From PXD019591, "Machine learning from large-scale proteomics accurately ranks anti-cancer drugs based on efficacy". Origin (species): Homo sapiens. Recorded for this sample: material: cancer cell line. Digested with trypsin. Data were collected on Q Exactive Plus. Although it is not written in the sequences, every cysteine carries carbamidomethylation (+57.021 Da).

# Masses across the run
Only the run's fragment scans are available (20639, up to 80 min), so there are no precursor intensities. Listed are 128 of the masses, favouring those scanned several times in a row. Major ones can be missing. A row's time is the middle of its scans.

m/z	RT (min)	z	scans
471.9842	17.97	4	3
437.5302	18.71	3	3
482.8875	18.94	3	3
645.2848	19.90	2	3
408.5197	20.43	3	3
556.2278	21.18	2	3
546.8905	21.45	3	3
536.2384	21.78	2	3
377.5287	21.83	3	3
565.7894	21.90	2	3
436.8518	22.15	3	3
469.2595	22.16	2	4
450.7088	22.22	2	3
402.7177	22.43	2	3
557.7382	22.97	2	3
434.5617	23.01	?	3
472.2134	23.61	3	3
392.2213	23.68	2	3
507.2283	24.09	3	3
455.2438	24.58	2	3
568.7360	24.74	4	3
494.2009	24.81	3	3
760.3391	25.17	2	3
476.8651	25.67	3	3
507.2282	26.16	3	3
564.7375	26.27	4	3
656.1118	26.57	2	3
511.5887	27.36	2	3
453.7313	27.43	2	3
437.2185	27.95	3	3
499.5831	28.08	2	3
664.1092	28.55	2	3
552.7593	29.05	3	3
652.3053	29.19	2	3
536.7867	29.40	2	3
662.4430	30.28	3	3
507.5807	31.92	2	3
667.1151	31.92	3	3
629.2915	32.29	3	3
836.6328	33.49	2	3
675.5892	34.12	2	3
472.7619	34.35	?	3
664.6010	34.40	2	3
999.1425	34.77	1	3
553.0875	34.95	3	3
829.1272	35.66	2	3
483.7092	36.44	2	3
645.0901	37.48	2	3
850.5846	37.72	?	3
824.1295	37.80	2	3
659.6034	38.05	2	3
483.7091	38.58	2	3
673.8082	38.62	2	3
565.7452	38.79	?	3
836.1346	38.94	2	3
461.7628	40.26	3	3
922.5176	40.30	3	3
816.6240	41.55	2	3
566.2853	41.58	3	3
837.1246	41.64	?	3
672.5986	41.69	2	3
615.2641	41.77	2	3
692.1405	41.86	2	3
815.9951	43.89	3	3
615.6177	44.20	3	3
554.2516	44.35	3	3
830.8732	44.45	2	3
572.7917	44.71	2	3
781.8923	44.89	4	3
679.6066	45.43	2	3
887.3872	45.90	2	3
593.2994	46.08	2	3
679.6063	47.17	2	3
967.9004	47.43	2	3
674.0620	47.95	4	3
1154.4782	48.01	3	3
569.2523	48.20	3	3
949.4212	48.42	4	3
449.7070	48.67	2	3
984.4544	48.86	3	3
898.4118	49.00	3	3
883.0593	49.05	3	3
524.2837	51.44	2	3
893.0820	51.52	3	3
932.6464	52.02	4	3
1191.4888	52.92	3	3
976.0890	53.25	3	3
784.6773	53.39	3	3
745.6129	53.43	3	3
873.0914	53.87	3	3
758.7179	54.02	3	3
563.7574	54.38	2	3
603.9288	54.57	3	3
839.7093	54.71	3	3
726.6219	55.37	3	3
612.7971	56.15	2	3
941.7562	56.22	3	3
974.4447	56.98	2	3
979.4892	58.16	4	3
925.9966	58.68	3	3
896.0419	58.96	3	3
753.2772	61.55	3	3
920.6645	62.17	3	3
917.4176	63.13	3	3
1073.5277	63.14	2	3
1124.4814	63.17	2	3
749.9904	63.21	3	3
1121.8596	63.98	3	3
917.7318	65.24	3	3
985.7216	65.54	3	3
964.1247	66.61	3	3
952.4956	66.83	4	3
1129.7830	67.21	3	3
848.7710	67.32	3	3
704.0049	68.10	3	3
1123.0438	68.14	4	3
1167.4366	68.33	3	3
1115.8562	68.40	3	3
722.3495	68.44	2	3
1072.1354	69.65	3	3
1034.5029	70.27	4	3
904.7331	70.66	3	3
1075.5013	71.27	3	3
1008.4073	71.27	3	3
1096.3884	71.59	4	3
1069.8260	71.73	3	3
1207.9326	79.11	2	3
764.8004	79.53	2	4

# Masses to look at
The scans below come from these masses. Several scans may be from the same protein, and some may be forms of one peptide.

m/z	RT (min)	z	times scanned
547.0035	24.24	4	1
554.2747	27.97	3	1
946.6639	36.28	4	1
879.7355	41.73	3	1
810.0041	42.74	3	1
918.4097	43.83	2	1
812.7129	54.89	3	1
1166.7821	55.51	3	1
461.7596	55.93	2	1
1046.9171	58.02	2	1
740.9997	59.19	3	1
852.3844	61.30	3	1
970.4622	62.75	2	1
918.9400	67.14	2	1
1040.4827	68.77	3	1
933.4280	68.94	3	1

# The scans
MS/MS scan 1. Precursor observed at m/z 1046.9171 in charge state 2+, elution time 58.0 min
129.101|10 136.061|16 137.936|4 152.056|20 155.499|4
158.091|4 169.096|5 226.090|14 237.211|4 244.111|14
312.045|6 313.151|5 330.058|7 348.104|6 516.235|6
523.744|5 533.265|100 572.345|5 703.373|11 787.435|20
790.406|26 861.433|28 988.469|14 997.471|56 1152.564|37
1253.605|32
Peptide matches:
* S[Phospho]SSMS[Phospho]SLTGAYASGIPSSSR, 10%
* S[Phospho]SSMSS[Phospho]LTGAYASGIPSSSR, 10%
* SSSMS[Phospho]S[Phospho]LTGAYASGIPSSSR, 10%
* SS[Phospho]SMS[Phospho]SLTGAYASGIPSSSR, 10%
Localization is not certain.
From: Nuclear envelope pore membrane protein POM 121 (POM121, Q96HA1), if the peptide is right
Assigned peaks under the best match:
| m/z | ion |
|---|---|
| 158.09 | y1-17 |
| 516.24 | y5-17 |
| 533.27 | y5 |
| 703.37 | y7 |
| 790.41 | y8 |
| 861.43 | y9 |
| 1152.56 | y12 |
| 1253.61 | y13 |

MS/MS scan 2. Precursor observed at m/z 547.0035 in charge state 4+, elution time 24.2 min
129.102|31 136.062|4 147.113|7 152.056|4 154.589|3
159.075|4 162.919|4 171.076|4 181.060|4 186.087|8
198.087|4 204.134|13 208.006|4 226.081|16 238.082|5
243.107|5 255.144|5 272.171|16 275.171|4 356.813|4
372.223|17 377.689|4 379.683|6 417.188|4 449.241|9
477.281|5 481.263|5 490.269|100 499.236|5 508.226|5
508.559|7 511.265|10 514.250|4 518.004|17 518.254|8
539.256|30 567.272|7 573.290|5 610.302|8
Peptide matches:
* QNQGEGQHLQNS[Phospho]FKHPAGK, 90%
From: Protein Daple (CCDC88C, Q9P219)
Assigned peaks:
| m/z | ion |
|---|---|
| 129.10 | y1-18 |
| 147.11 | y1 |
| 204.13 | y2 |
| 226.08 | b2-17 |
| 243.11 | b2 |
| 255.14 | y5(2+) |
| 275.17 | y3 |
| 372.22 | y4 |

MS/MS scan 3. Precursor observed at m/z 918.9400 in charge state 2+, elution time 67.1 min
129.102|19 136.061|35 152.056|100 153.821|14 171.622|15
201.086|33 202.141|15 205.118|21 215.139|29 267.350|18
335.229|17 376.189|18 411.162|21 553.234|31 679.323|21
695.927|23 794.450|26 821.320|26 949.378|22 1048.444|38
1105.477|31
Peptide matches:
* HTSTS[Phospho]NIQVGLAELTSV, 35%
* HTS[Phospho]TSNIQVGLAELTSV, 25%
* HTST[Phospho]SNIQVGLAELTSV, 15%
* HT[Phospho]STSNIQVGLAELTSV, 15%
Localization is not certain.
From: Leucine zipper protein 1 (LUZP1, Q86V48)
Assigned peaks under the best match:
| m/z | ion |
|---|---|
| 205.12 | y2 |
| 553.23 | b10(2+) |
| 821.32 | b7 |
| 949.38 | b8 |
| 1048.44 | b9 |
| 1105.48 | b10 |

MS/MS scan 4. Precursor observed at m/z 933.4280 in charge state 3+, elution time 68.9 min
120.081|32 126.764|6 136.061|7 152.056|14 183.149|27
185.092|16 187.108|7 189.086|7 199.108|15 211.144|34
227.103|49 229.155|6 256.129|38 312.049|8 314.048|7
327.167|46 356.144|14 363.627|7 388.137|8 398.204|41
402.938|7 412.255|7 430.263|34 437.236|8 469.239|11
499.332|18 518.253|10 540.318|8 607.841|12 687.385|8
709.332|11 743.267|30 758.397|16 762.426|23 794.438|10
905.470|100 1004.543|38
Peptide matches:
* STFS[Phospho]LPEEEEEPEPLVFAEQPSVK, 55%
* S[Phospho]TFSLPEEEEEPEPLVFAEQPSVK, 30%
Localization is not certain.
From: E3 ubiquitin-protein ligase TRAF7 (TRAF7, Q6Q0C0)
Assigned peaks under the best match:
| m/z | ion |
|---|---|
| 120.08 | immonium F |
| 189.09 | b2 |
| 229.16 | y2-17 |
| 356.14 | int. PEE |
| 412.26 | y4-18 |
| 430.26 | y4 |
| 437.24 | int. PEPL |
| 518.25 | b5-98 |
| 540.32 | y5-18 |
| 607.84 | y11(2+) |
| 743.27 | int. PEEEEE |
| 758.40 | y7 |
| 905.47 | y8 |
| 1004.54 | y9 |

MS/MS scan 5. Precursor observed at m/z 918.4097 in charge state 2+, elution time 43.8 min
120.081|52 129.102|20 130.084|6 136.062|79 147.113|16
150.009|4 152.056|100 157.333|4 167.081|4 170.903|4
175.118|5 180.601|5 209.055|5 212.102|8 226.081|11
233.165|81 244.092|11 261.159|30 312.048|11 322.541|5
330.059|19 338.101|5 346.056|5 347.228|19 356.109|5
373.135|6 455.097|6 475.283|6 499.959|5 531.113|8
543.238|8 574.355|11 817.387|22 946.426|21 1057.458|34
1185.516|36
Peptide matches:
* FIENEEQEY[Phospho]VQTVK, 99%
From: Annexin A1 (ANXA1, P04083)
Assigned peaks:
| m/z | ion |
|---|---|
| 120.08 | immonium F |
| 129.10 | y1-18 |
| 130.08 | y1-17 |
| 147.11 | y1 |
| 226.08 | int. EN-18 |
| 233.17 | a2 |
| 244.09 | int. EN |
| 261.16 | b2 |
| 347.23 | y3 |
| 373.14 | int. ENE |
| 475.28 | y4 |
| 574.36 | y5 |
| 817.39 | y6 |
| 946.43 | y7 |
| 1057.46 | y8-17 |
| 1185.52 | y9-18 |

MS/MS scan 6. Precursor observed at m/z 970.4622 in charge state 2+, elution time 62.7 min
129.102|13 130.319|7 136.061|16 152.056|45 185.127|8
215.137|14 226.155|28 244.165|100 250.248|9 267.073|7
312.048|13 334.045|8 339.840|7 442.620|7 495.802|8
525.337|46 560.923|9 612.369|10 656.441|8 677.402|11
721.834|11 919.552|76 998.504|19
Peptide matches:
* ALSSGGS[Phospho]ITS[Phospho]PPLSPALPK, 25%
* ALS[Phospho]SGGSITS[Phospho]PPLSPALPK, 20%
* ALSS[Phospho]GGSITS[Phospho]PPLSPALPK, 20%
* ALSSGGSIT[Phospho]S[Phospho]PPLSPALPK, 10%
Localization is not certain.
From: GRB10-interacting GYF protein 2 (GIGYF2, Q6Y7W6), if the peptide is right
Assigned peaks under the best match:
| m/z | ion |
|---|---|
| 129.10 | y1-18 |
| 185.13 | b2 |
| 215.14 | int. IT |
| 226.16 | y2-18 |
| 244.17 | y2 |
| 525.34 | y5 |
| 612.37 | y6 |
| 919.55 | y9 |

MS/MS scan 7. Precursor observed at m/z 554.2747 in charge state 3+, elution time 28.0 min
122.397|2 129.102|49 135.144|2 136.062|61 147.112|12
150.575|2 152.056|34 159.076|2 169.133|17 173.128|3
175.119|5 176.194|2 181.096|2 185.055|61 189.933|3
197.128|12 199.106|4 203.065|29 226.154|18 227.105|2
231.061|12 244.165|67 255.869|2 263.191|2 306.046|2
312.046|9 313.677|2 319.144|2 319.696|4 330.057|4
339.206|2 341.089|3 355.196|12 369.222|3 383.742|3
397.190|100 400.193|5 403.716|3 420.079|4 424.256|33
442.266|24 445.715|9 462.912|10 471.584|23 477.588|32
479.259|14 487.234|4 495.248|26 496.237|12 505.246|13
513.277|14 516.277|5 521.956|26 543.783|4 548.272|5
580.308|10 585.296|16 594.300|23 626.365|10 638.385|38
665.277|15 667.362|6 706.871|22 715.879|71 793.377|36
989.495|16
Peptide matches:
* DDPY[Phospho]RPAKPVPTPK, 99%
From: Serine/threonine-protein kinase RIO3 (RIOK3, O14730)
Assigned peaks:
| m/z | ion |
|---|---|
| 129.10 | y1-18 |
| 147.11 | y1 |
| 203.07 | a2 |
| 226.15 | y2-18 |
| 231.06 | b2 |
| 244.17 | y2 |
| 319.70 | y6(2+) |
| 383.74 | y7(2+) |
| 424.26 | y4-18 |
| 442.27 | y4 |
| 477.59 | y12(3+) |
| 548.27 | precursor-18(3+) |
| 638.39 | y6 |
| 665.28 | int. PY[Phospho]RPA |
| 667.36 | y11(2+) |
| 706.87 | y12-18(2+) |
| 715.88 | y12(2+) |
| 793.38 | int. PY[Phospho]RPAK |

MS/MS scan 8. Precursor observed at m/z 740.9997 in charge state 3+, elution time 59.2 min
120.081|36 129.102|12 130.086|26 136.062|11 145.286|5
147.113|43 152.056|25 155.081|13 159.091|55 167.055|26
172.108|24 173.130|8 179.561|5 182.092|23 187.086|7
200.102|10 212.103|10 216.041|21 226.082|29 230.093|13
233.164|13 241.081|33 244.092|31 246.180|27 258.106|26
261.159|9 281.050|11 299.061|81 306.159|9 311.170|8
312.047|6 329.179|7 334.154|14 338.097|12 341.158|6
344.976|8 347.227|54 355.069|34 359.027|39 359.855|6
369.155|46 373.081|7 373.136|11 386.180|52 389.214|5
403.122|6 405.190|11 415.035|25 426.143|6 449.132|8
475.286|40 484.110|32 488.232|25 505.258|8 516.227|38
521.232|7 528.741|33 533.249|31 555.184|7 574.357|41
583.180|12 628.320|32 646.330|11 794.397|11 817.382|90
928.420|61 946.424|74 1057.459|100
Relative to scan 5, the neutral mass is about 385.17 Da heavier. The peaks in common include scan 5's y1, y3, y4, y5, y6 and y7. Shifted by that mass: scan 5's b2 to 646.33 (b5 here).
Peptide matches:
* QAWFIENEEQEY[Phospho]VQTVK, 99%
From: Annexin A1 (ANXA1, P04083)
Assigned peaks:
| m/z | ion |
|---|---|
| 120.08 | immonium F |
| 129.10 | y1-18 |
| 130.09 | y1-17 |
| 147.11 | y1 |
| 159.09 | immonium W |
| 172.11 | a2 |
| 182.09 | b2-18 |
| 200.10 | b2 |
| 216.04 | immonium Y(ph) |
| 226.08 | int. EN-18 |
| 233.16 | int. FI-28 |
| 244.09 | int. EN |
| 246.18 | y2 |
| 258.11 | int. EQ |
| 261.16 | int. FI |
| 306.16 | int. WF-28 |
| 311.17 | int. VQT-18 |
| 329.18 | int. VQT |
| 334.15 | int. WF |
| 347.23 | y3 |
| 369.16 | b3-17 |
| 373.14 | int. ENE |
| 386.18 | b3 |
| 405.19 | int. AWF |
| 475.29 | y4 |
| 516.23 | b4-17 |
| 528.74 | y8-18(2+) |
| 533.25 | b4 |
| 574.36 | y5 |
| 628.32 | b5-18 |
| 646.33 | b5 |
| 817.38 | y6 |
| 928.42 | y7-18 |
| 946.42 | y7 |
| 1057.46 | y8-17 |

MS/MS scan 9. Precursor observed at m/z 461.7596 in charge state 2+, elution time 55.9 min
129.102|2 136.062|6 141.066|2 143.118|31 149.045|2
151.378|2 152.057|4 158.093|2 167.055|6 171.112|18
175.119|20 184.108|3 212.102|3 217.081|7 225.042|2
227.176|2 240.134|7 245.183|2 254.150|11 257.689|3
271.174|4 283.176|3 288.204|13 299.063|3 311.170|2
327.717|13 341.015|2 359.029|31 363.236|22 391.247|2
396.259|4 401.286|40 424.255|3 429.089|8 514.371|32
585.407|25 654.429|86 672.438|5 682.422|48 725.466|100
Peptide matches:
* LGS[Phospho]ALLIR, 99%
From: Collagen alpha-1(XIX) chain (COL19A1, Q14993)
Assigned peaks:
| m/z | ion |
|---|---|
| 143.12 | a2 |
| 158.09 | y1-17 |
| 171.11 | b2 |
| 175.12 | y1 |
| 227.18 | int. LL |
| 240.13 | b3-98 |
| 257.69 | y4(2+) |
| 271.17 | y2-17 |
| 288.20 | y2 |
| 311.17 | b4-98 |
| 327.72 | y6-98(2+) |
| 401.29 | y3 |
| 424.26 | b5-98 |
| 514.37 | y4 |
| 585.41 | y5 |
| 654.43 | y6-98 |

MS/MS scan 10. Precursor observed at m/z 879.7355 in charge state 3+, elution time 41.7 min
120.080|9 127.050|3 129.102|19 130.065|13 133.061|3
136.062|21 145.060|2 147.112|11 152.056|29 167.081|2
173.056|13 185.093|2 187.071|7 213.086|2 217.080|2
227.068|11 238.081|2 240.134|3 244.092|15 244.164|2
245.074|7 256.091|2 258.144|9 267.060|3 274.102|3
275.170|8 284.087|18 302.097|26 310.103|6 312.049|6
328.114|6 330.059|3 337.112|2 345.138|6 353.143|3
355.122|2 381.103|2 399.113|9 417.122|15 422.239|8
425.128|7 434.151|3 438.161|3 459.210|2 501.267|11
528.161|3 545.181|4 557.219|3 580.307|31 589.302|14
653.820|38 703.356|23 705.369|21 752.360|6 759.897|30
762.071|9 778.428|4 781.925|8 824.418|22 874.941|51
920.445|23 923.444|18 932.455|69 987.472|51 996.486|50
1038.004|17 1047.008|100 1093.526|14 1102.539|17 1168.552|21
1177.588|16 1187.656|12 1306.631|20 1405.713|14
Peptide matches:
* DGEDQTQDTELVETRPAGDGTFQK, 99%
From: HLA class I histocompatibility antigen, A alpha chain (HLA-A, P04439) (or a close relative)
Assigned peaks:
| m/z | ion |
|---|---|
| 120.08 | immonium F |
| 129.10 | y1-18 |
| 145.06 | a2 |
| 147.11 | y1 |
| 173.06 | b2 |
| 187.07 | int. GE |
| 217.08 | int. DT |
| 227.07 | int. ED-18 |
| 244.09 | int. DQ |
| 245.07 | int. ED |
| 258.14 | y2-17 |
| 274.10 | a3 |
| 275.17 | y2 |
| 284.09 | b3-18 |
| 302.10 | b3 |
| 345.14 | int. DQT |
| 399.11 | b4-18 |
| 417.12 | b4 |
| 422.24 | y3 |
| 459.21 | int. DTEL |
| 528.16 | b5-17 |
| 545.18 | b5 |
| 580.31 | y5 |
| 589.30 | y11(2+) |
| 653.82 | y12(2+) |
| 703.36 | y13(2+) |
| 752.36 | y7 |
| 759.90 | y14(2+) |
| 824.42 | y15(2+) |
| 874.94 | y16(2+) |
| 920.45 | y9 |
| 923.44 | y17-18(2+) |
| 932.46 | y17(2+) |
| 987.47 | y18-18(2+) |
| 996.49 | y18(2+) |
| 1038.00 | y19-18(2+) |
| 1047.01 | y19(2+) |
| 1168.55 | y21(2+) |
| 1177.59 | y11 |
| 1306.63 | y12 |
| 1405.71 | y13 |

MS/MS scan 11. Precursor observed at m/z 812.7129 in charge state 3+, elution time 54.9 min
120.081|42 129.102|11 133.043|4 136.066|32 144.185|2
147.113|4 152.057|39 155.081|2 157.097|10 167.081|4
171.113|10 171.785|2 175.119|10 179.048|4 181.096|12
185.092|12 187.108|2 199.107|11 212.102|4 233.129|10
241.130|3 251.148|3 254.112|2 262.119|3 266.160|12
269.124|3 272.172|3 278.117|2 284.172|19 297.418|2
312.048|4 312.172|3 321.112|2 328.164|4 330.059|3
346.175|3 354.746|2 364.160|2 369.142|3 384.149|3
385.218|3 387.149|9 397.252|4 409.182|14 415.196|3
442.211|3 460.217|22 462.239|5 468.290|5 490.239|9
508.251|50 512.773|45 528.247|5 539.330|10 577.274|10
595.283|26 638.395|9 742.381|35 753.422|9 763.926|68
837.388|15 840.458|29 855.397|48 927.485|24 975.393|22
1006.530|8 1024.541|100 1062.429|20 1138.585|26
Peptide matches:
* GGPGS[Phospho]AVSPYPTFNPSSDVAALHK, 70%
* GGPGSAVS[Phospho]PYPTFNPSSDVAALHK, 25%
Localization is not certain.
From: Annexin A1 (ANXA1, P04083)
Assigned peaks under the best match:
| m/z | ion |
|---|---|
| 120.08 | immonium F |
| 129.10 | y1-18 |
| 147.11 | y1 |
| 155.08 | int. GP |
| 157.10 | int. SP-28 |
| 167.08 | int. SP-18 |
| 171.11 | int. AV |
| 181.10 | int. PT-18 |
| 185.09 | int. SP |
| 187.11 | int. VS |
| 199.11 | int. PT |
| 212.10 | b3 |
| 241.13 | a4 |
| 251.15 | int. LH |
| 262.12 | int. FN |
| 266.16 | y2-18 |
| 269.12 | b4 |
| 284.17 | y2 |
| 328.16 | int. PTF-18 |
| 346.18 | int. PTF |
| 387.15 | int. PSSD |
| 397.25 | y3 |
| 409.18 | b6-98 |
| 460.22 | int. PTFN |
| 468.29 | y4 |
| 508.25 | b7-98 |
| 512.77 | y10(2+) |
| 539.33 | y5 |
| 595.28 | b8-98 |
| 638.40 | y6 |
| 742.38 | y14(2+) |
| 753.42 | y7 |
| 840.46 | y8 |
| 855.40 | b10-98 |
| 927.49 | y9 |
| 1006.53 | y10-18 |
| 1024.54 | y10 |
| 1138.59 | y11 |

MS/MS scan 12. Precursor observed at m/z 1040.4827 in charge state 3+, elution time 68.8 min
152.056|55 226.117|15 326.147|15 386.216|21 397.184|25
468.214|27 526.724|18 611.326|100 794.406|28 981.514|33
Peptide matches:
* VADPVDSSNLDTCGSIS[Phospho]QVIEQLPQPNR, 20%
* VADPVDSSNLDTCGS[Phospho]ISQVIEQLPQPNR, 15%
* VADPVDS[Phospho]SNLDTCGSISQVIEQLPQPNR, 10%
* VADPVDSS[Phospho]NLDTCGSISQVIEQLPQPNR, 10%
Localization is not certain.
From: TP53-binding protein 1 (TP53BP1, Q12888), if the peptide is right
Assigned peaks under the best match:
| m/z | ion |
|---|---|
| 226.12 | int. PQ |
| 386.22 | y3 |
| 611.33 | y5 |
| 981.51 | y8 |

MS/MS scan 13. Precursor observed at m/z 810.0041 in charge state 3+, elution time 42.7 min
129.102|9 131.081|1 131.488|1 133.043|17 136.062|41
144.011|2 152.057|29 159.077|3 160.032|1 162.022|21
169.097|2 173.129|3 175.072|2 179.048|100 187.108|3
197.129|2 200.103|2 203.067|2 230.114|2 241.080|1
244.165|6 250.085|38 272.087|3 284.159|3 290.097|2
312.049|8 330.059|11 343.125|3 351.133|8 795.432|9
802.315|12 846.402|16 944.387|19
Peptide matches:
* KGGS[Phospho]YTQAASSDSAQGSDVSLTAC, 35%
* KGGSY[Phospho]TQAASSDSAQGSDVSLTAC, 10%
* KGGSYT[Phospho]QAASSDSAQGSDVSLTAC, 10%
Localization is not certain.
From: HLA class I histocompatibility antigen, A alpha chain (HLA-A, P04439), if the peptide is right
Assigned peaks under the best match:
| m/z | ion |
|---|---|
| 131.08 | int. AS-28 |
| 133.04 | immonium C(cam) |
| 159.08 | int. AS |
| 169.10 | b2-17 |
| 175.07 | int. SS |
| 179.05 | y1 |
| 187.11 | int. VS |
| 200.10 | int. QA |
| 203.07 | int. SD |
| 230.11 | int. TQ |
| 250.09 | y2 |
| 272.09 | int. SSD-18 |
| 290.10 | int. SSD |
| 351.13 | y3 |
| 802.32 | b7 |
| 846.40 | b9-98 |
| 944.39 | b9 |

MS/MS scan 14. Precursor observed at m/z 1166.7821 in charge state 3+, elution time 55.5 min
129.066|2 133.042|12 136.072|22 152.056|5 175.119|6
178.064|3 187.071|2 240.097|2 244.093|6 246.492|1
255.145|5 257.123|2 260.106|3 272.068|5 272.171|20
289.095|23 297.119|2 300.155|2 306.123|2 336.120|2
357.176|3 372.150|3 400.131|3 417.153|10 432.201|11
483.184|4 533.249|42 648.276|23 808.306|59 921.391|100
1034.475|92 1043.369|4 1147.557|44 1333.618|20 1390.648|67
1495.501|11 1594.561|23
Peptide matches:
* DGYET[Phospho]DHQDYCEVCQQGGEIILCDTCPR, 99%
From: Chromodomain-helicase-DNA-binding protein 4 (CHD4, Q14839) (or a close relative)
Assigned peaks:
| m/z | ion |
|---|---|
| 133.04 | immonium C(cam) |
| 175.12 | y1 |
| 187.07 | int. GE |
| 244.09 | int. QD |
| 255.15 | y2-17 |
| 257.12 | int. QQ |
| 260.11 | int. VC |
| 272.17 | y2 |
| 289.10 | int. CQ |
| 300.16 | int. GEI |
| 336.12 | b3 |
| 357.18 | int. GGEI |
| 372.15 | int. QGGE |
| 417.15 | int. CQQ |
| 432.20 | y3 |
| 533.25 | y4 |
| 648.28 | y5 |
| 808.31 | y6 |
| 921.39 | y7 |
| 1034.48 | y8 |
| 1043.37 | b9-98 |
| 1147.56 | y9 |
| 1333.62 | y11 |
| 1390.65 | y12 |
| 1495.50 | b12-98 |
| 1594.56 | b13-98 |

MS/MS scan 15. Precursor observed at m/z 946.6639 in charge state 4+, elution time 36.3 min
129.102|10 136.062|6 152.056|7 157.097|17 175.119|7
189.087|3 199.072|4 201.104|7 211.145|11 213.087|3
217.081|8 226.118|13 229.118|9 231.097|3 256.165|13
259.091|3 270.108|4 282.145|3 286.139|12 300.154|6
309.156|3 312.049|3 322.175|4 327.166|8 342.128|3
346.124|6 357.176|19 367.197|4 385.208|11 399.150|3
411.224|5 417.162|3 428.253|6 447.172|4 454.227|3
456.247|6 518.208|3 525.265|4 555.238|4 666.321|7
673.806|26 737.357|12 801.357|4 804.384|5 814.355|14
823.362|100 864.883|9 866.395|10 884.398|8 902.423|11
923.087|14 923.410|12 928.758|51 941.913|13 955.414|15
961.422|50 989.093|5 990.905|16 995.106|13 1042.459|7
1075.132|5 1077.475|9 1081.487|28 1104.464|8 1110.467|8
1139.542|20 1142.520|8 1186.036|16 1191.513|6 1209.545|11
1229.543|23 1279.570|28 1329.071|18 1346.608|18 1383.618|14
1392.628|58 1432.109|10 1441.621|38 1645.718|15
Peptide matches:
* VGVEASEETPQTSSSSARPGT[Phospho]PSDHQSQEASQFER, 98%
From: GRB10-interacting GYF protein 2 (GIGYF2, Q6Y7W6)
Assigned peaks:
| m/z | ion |
|---|---|
| 129.10 | a2 |
| 157.10 | b2 |
| 175.12 | y1 |
| 189.09 | int. TS |
| 199.07 | int. SE-18 |
| 213.09 | int. ET-18 |
| 217.08 | int. SE |
| 226.12 | y3(2+) |
| 229.12 | int. VE |
| 231.10 | int. ET |
| 256.17 | b3 |
| 259.09 | int. EE |
| 282.15 | int. VEA-18 |
| 286.14 | int. GVE |
| 300.15 | int. VEA |
| 309.16 | int. TPQ-18 |
| 327.17 | int. TPQ |
| 346.12 | int. SEE |
| 357.18 | int. GVEA |
| 367.20 | b4-18 |
| 385.21 | b4 |
| 417.16 | int. EASE |
| 428.25 | a5 |
| 447.17 | int. SEET |
| 456.25 | b5 |
| 525.27 | b6-18 |
| 666.32 | y5 |
| 673.81 | y11(2+) |
| 737.36 | y6 |
| 801.36 | b8 |
| 814.36 | y14-18(2+) |
| 823.36 | y14(2+) |
| 864.88 | y15-98(2+) |
| 866.40 | y7 |
| 884.40 | b9-18 |
| 941.91 | y17-98(2+) |
| 961.42 | y26(3+) |
| 990.91 | y17(2+) |
| 995.11 | y27(3+) |
| 1081.49 | y9 |
| 1104.46 | y19(2+) |
| 1142.52 | y21-98(2+) |
| 1186.04 | y22-98(2+) |
| 1191.51 | y21(2+) |
| 1209.55 | y10 |
| 1229.54 | y23-98(2+) |
| 1329.07 | y24(2+) |
| 1346.61 | y11 |
| 1392.63 | y26-98(2+) |
| 1441.62 | y26(2+) |
| 1645.72 | y14 |

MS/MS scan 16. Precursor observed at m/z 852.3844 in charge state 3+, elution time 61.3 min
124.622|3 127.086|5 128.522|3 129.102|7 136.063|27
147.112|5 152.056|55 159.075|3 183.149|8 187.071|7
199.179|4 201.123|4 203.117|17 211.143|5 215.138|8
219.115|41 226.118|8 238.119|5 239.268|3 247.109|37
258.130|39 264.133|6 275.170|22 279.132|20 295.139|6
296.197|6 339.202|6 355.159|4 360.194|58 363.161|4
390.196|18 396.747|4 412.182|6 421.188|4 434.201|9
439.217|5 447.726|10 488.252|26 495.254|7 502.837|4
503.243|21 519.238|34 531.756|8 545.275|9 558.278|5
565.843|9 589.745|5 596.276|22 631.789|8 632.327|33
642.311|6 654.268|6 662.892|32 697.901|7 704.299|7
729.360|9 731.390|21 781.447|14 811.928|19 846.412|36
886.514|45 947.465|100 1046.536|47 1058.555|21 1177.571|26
Peptide matches:
* M[Oxidation]VIQGPSS[Phospho]PQGEAMVTDVLEDQK, 90%
* M[Oxidation]VIQGPS[Phospho]SPQGEAMVTDVLEDQK, 5%
Localization is not certain.
From: TP53-binding protein 1 (TP53BP1, Q12888)
Assigned peaks under the best match:
| m/z | ion |
|---|---|
| 129.10 | y1-18 |
| 147.11 | y1 |
| 159.08 | int. GE-28 |
| 187.07 | int. GE |
| 201.12 | int. VT |
| 219.12 | a2 |
| 226.12 | int. PQ |
| 247.11 | b2 |
| 275.17 | y2 |
| 296.20 | b3-64 |
| 360.19 | b3 |
| 390.20 | y3 |
| 412.18 | int. PQGE |
| 488.25 | b4 |
| 519.24 | y4 |
| 545.28 | b5 |
| 632.33 | y5 |
| 729.36 | b7 |
| 731.39 | y6 |
| 846.41 | y7 |
| 947.47 | y8 |
| 1046.54 | y9 |
| 1177.57 | y10 |

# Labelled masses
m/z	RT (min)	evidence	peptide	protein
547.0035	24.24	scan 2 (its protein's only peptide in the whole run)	QNQGEGQHLQNS[Phospho]FKHPAGK	CCDC88C (rests on one peptide)
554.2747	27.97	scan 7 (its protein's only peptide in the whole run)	DDPY[Phospho]RPAKPVPTPK	RIOK3 (rests on one peptide)
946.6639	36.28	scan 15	VGVEASEETPQTSSSSARPGT[Phospho]PSDHQSQEASQFER	GIGYF2
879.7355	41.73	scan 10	DGEDQTQDTELVETRPAGDGTFQK	HLA-A (or a close relative)
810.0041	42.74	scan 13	KGGS[Phospho]YTQAASSDSAQGSDVSLTAC (only a guess)	HLA-A, if the peptide is right
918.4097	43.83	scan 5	FIENEEQEY[Phospho]VQTVK	ANXA1
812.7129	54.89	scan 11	GGPGS[Phospho]AVSPYPTFNPSSDVAALHK (site uncertain)	ANXA1
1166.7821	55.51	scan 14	DGYET[Phospho]DHQDYCEVCQQGGEIILCDTCPR	CHD4 (or a close relative)
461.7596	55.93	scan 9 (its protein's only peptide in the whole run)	LGS[Phospho]ALLIR	COL19A1 (rests on one peptide)
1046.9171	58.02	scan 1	S[Phospho]SSMS[Phospho]SLTGAYASGIPSSSR (only a guess)	POM121, if the peptide is right
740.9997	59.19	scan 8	QAWFIENEEQEY[Phospho]VQTVK	ANXA1
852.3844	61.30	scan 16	M[Oxidation]VIQGPSS[Phospho]PQGEAMVTDVLEDQK (site uncertain)	TP53BP1
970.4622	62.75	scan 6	ALSSGGS[Phospho]ITS[Phospho]PPLSPALPK (only a guess)	GIGYF2, if the peptide is right
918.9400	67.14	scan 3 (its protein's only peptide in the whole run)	HTSTS[Phospho]NIQVGLAELTSV (site uncertain)	LUZP1 (rests on one peptide)
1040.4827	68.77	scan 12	VADPVDSSNLDTCGSIS[Phospho]QVIEQLPQPNR (only a guess)	TP53BP1, if the peptide is right
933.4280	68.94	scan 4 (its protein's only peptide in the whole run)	STFS[Phospho]LPEEEEEPEPLVFAEQPSVK (site uncertain)	TRAF7 (rests on one peptide)

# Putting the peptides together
- Scans 5, 8 and 11: 3 peptides of Annexin A1 (ANXA1, P04083). These scans cover residues 10-26 and 30-53 of its 346 residues.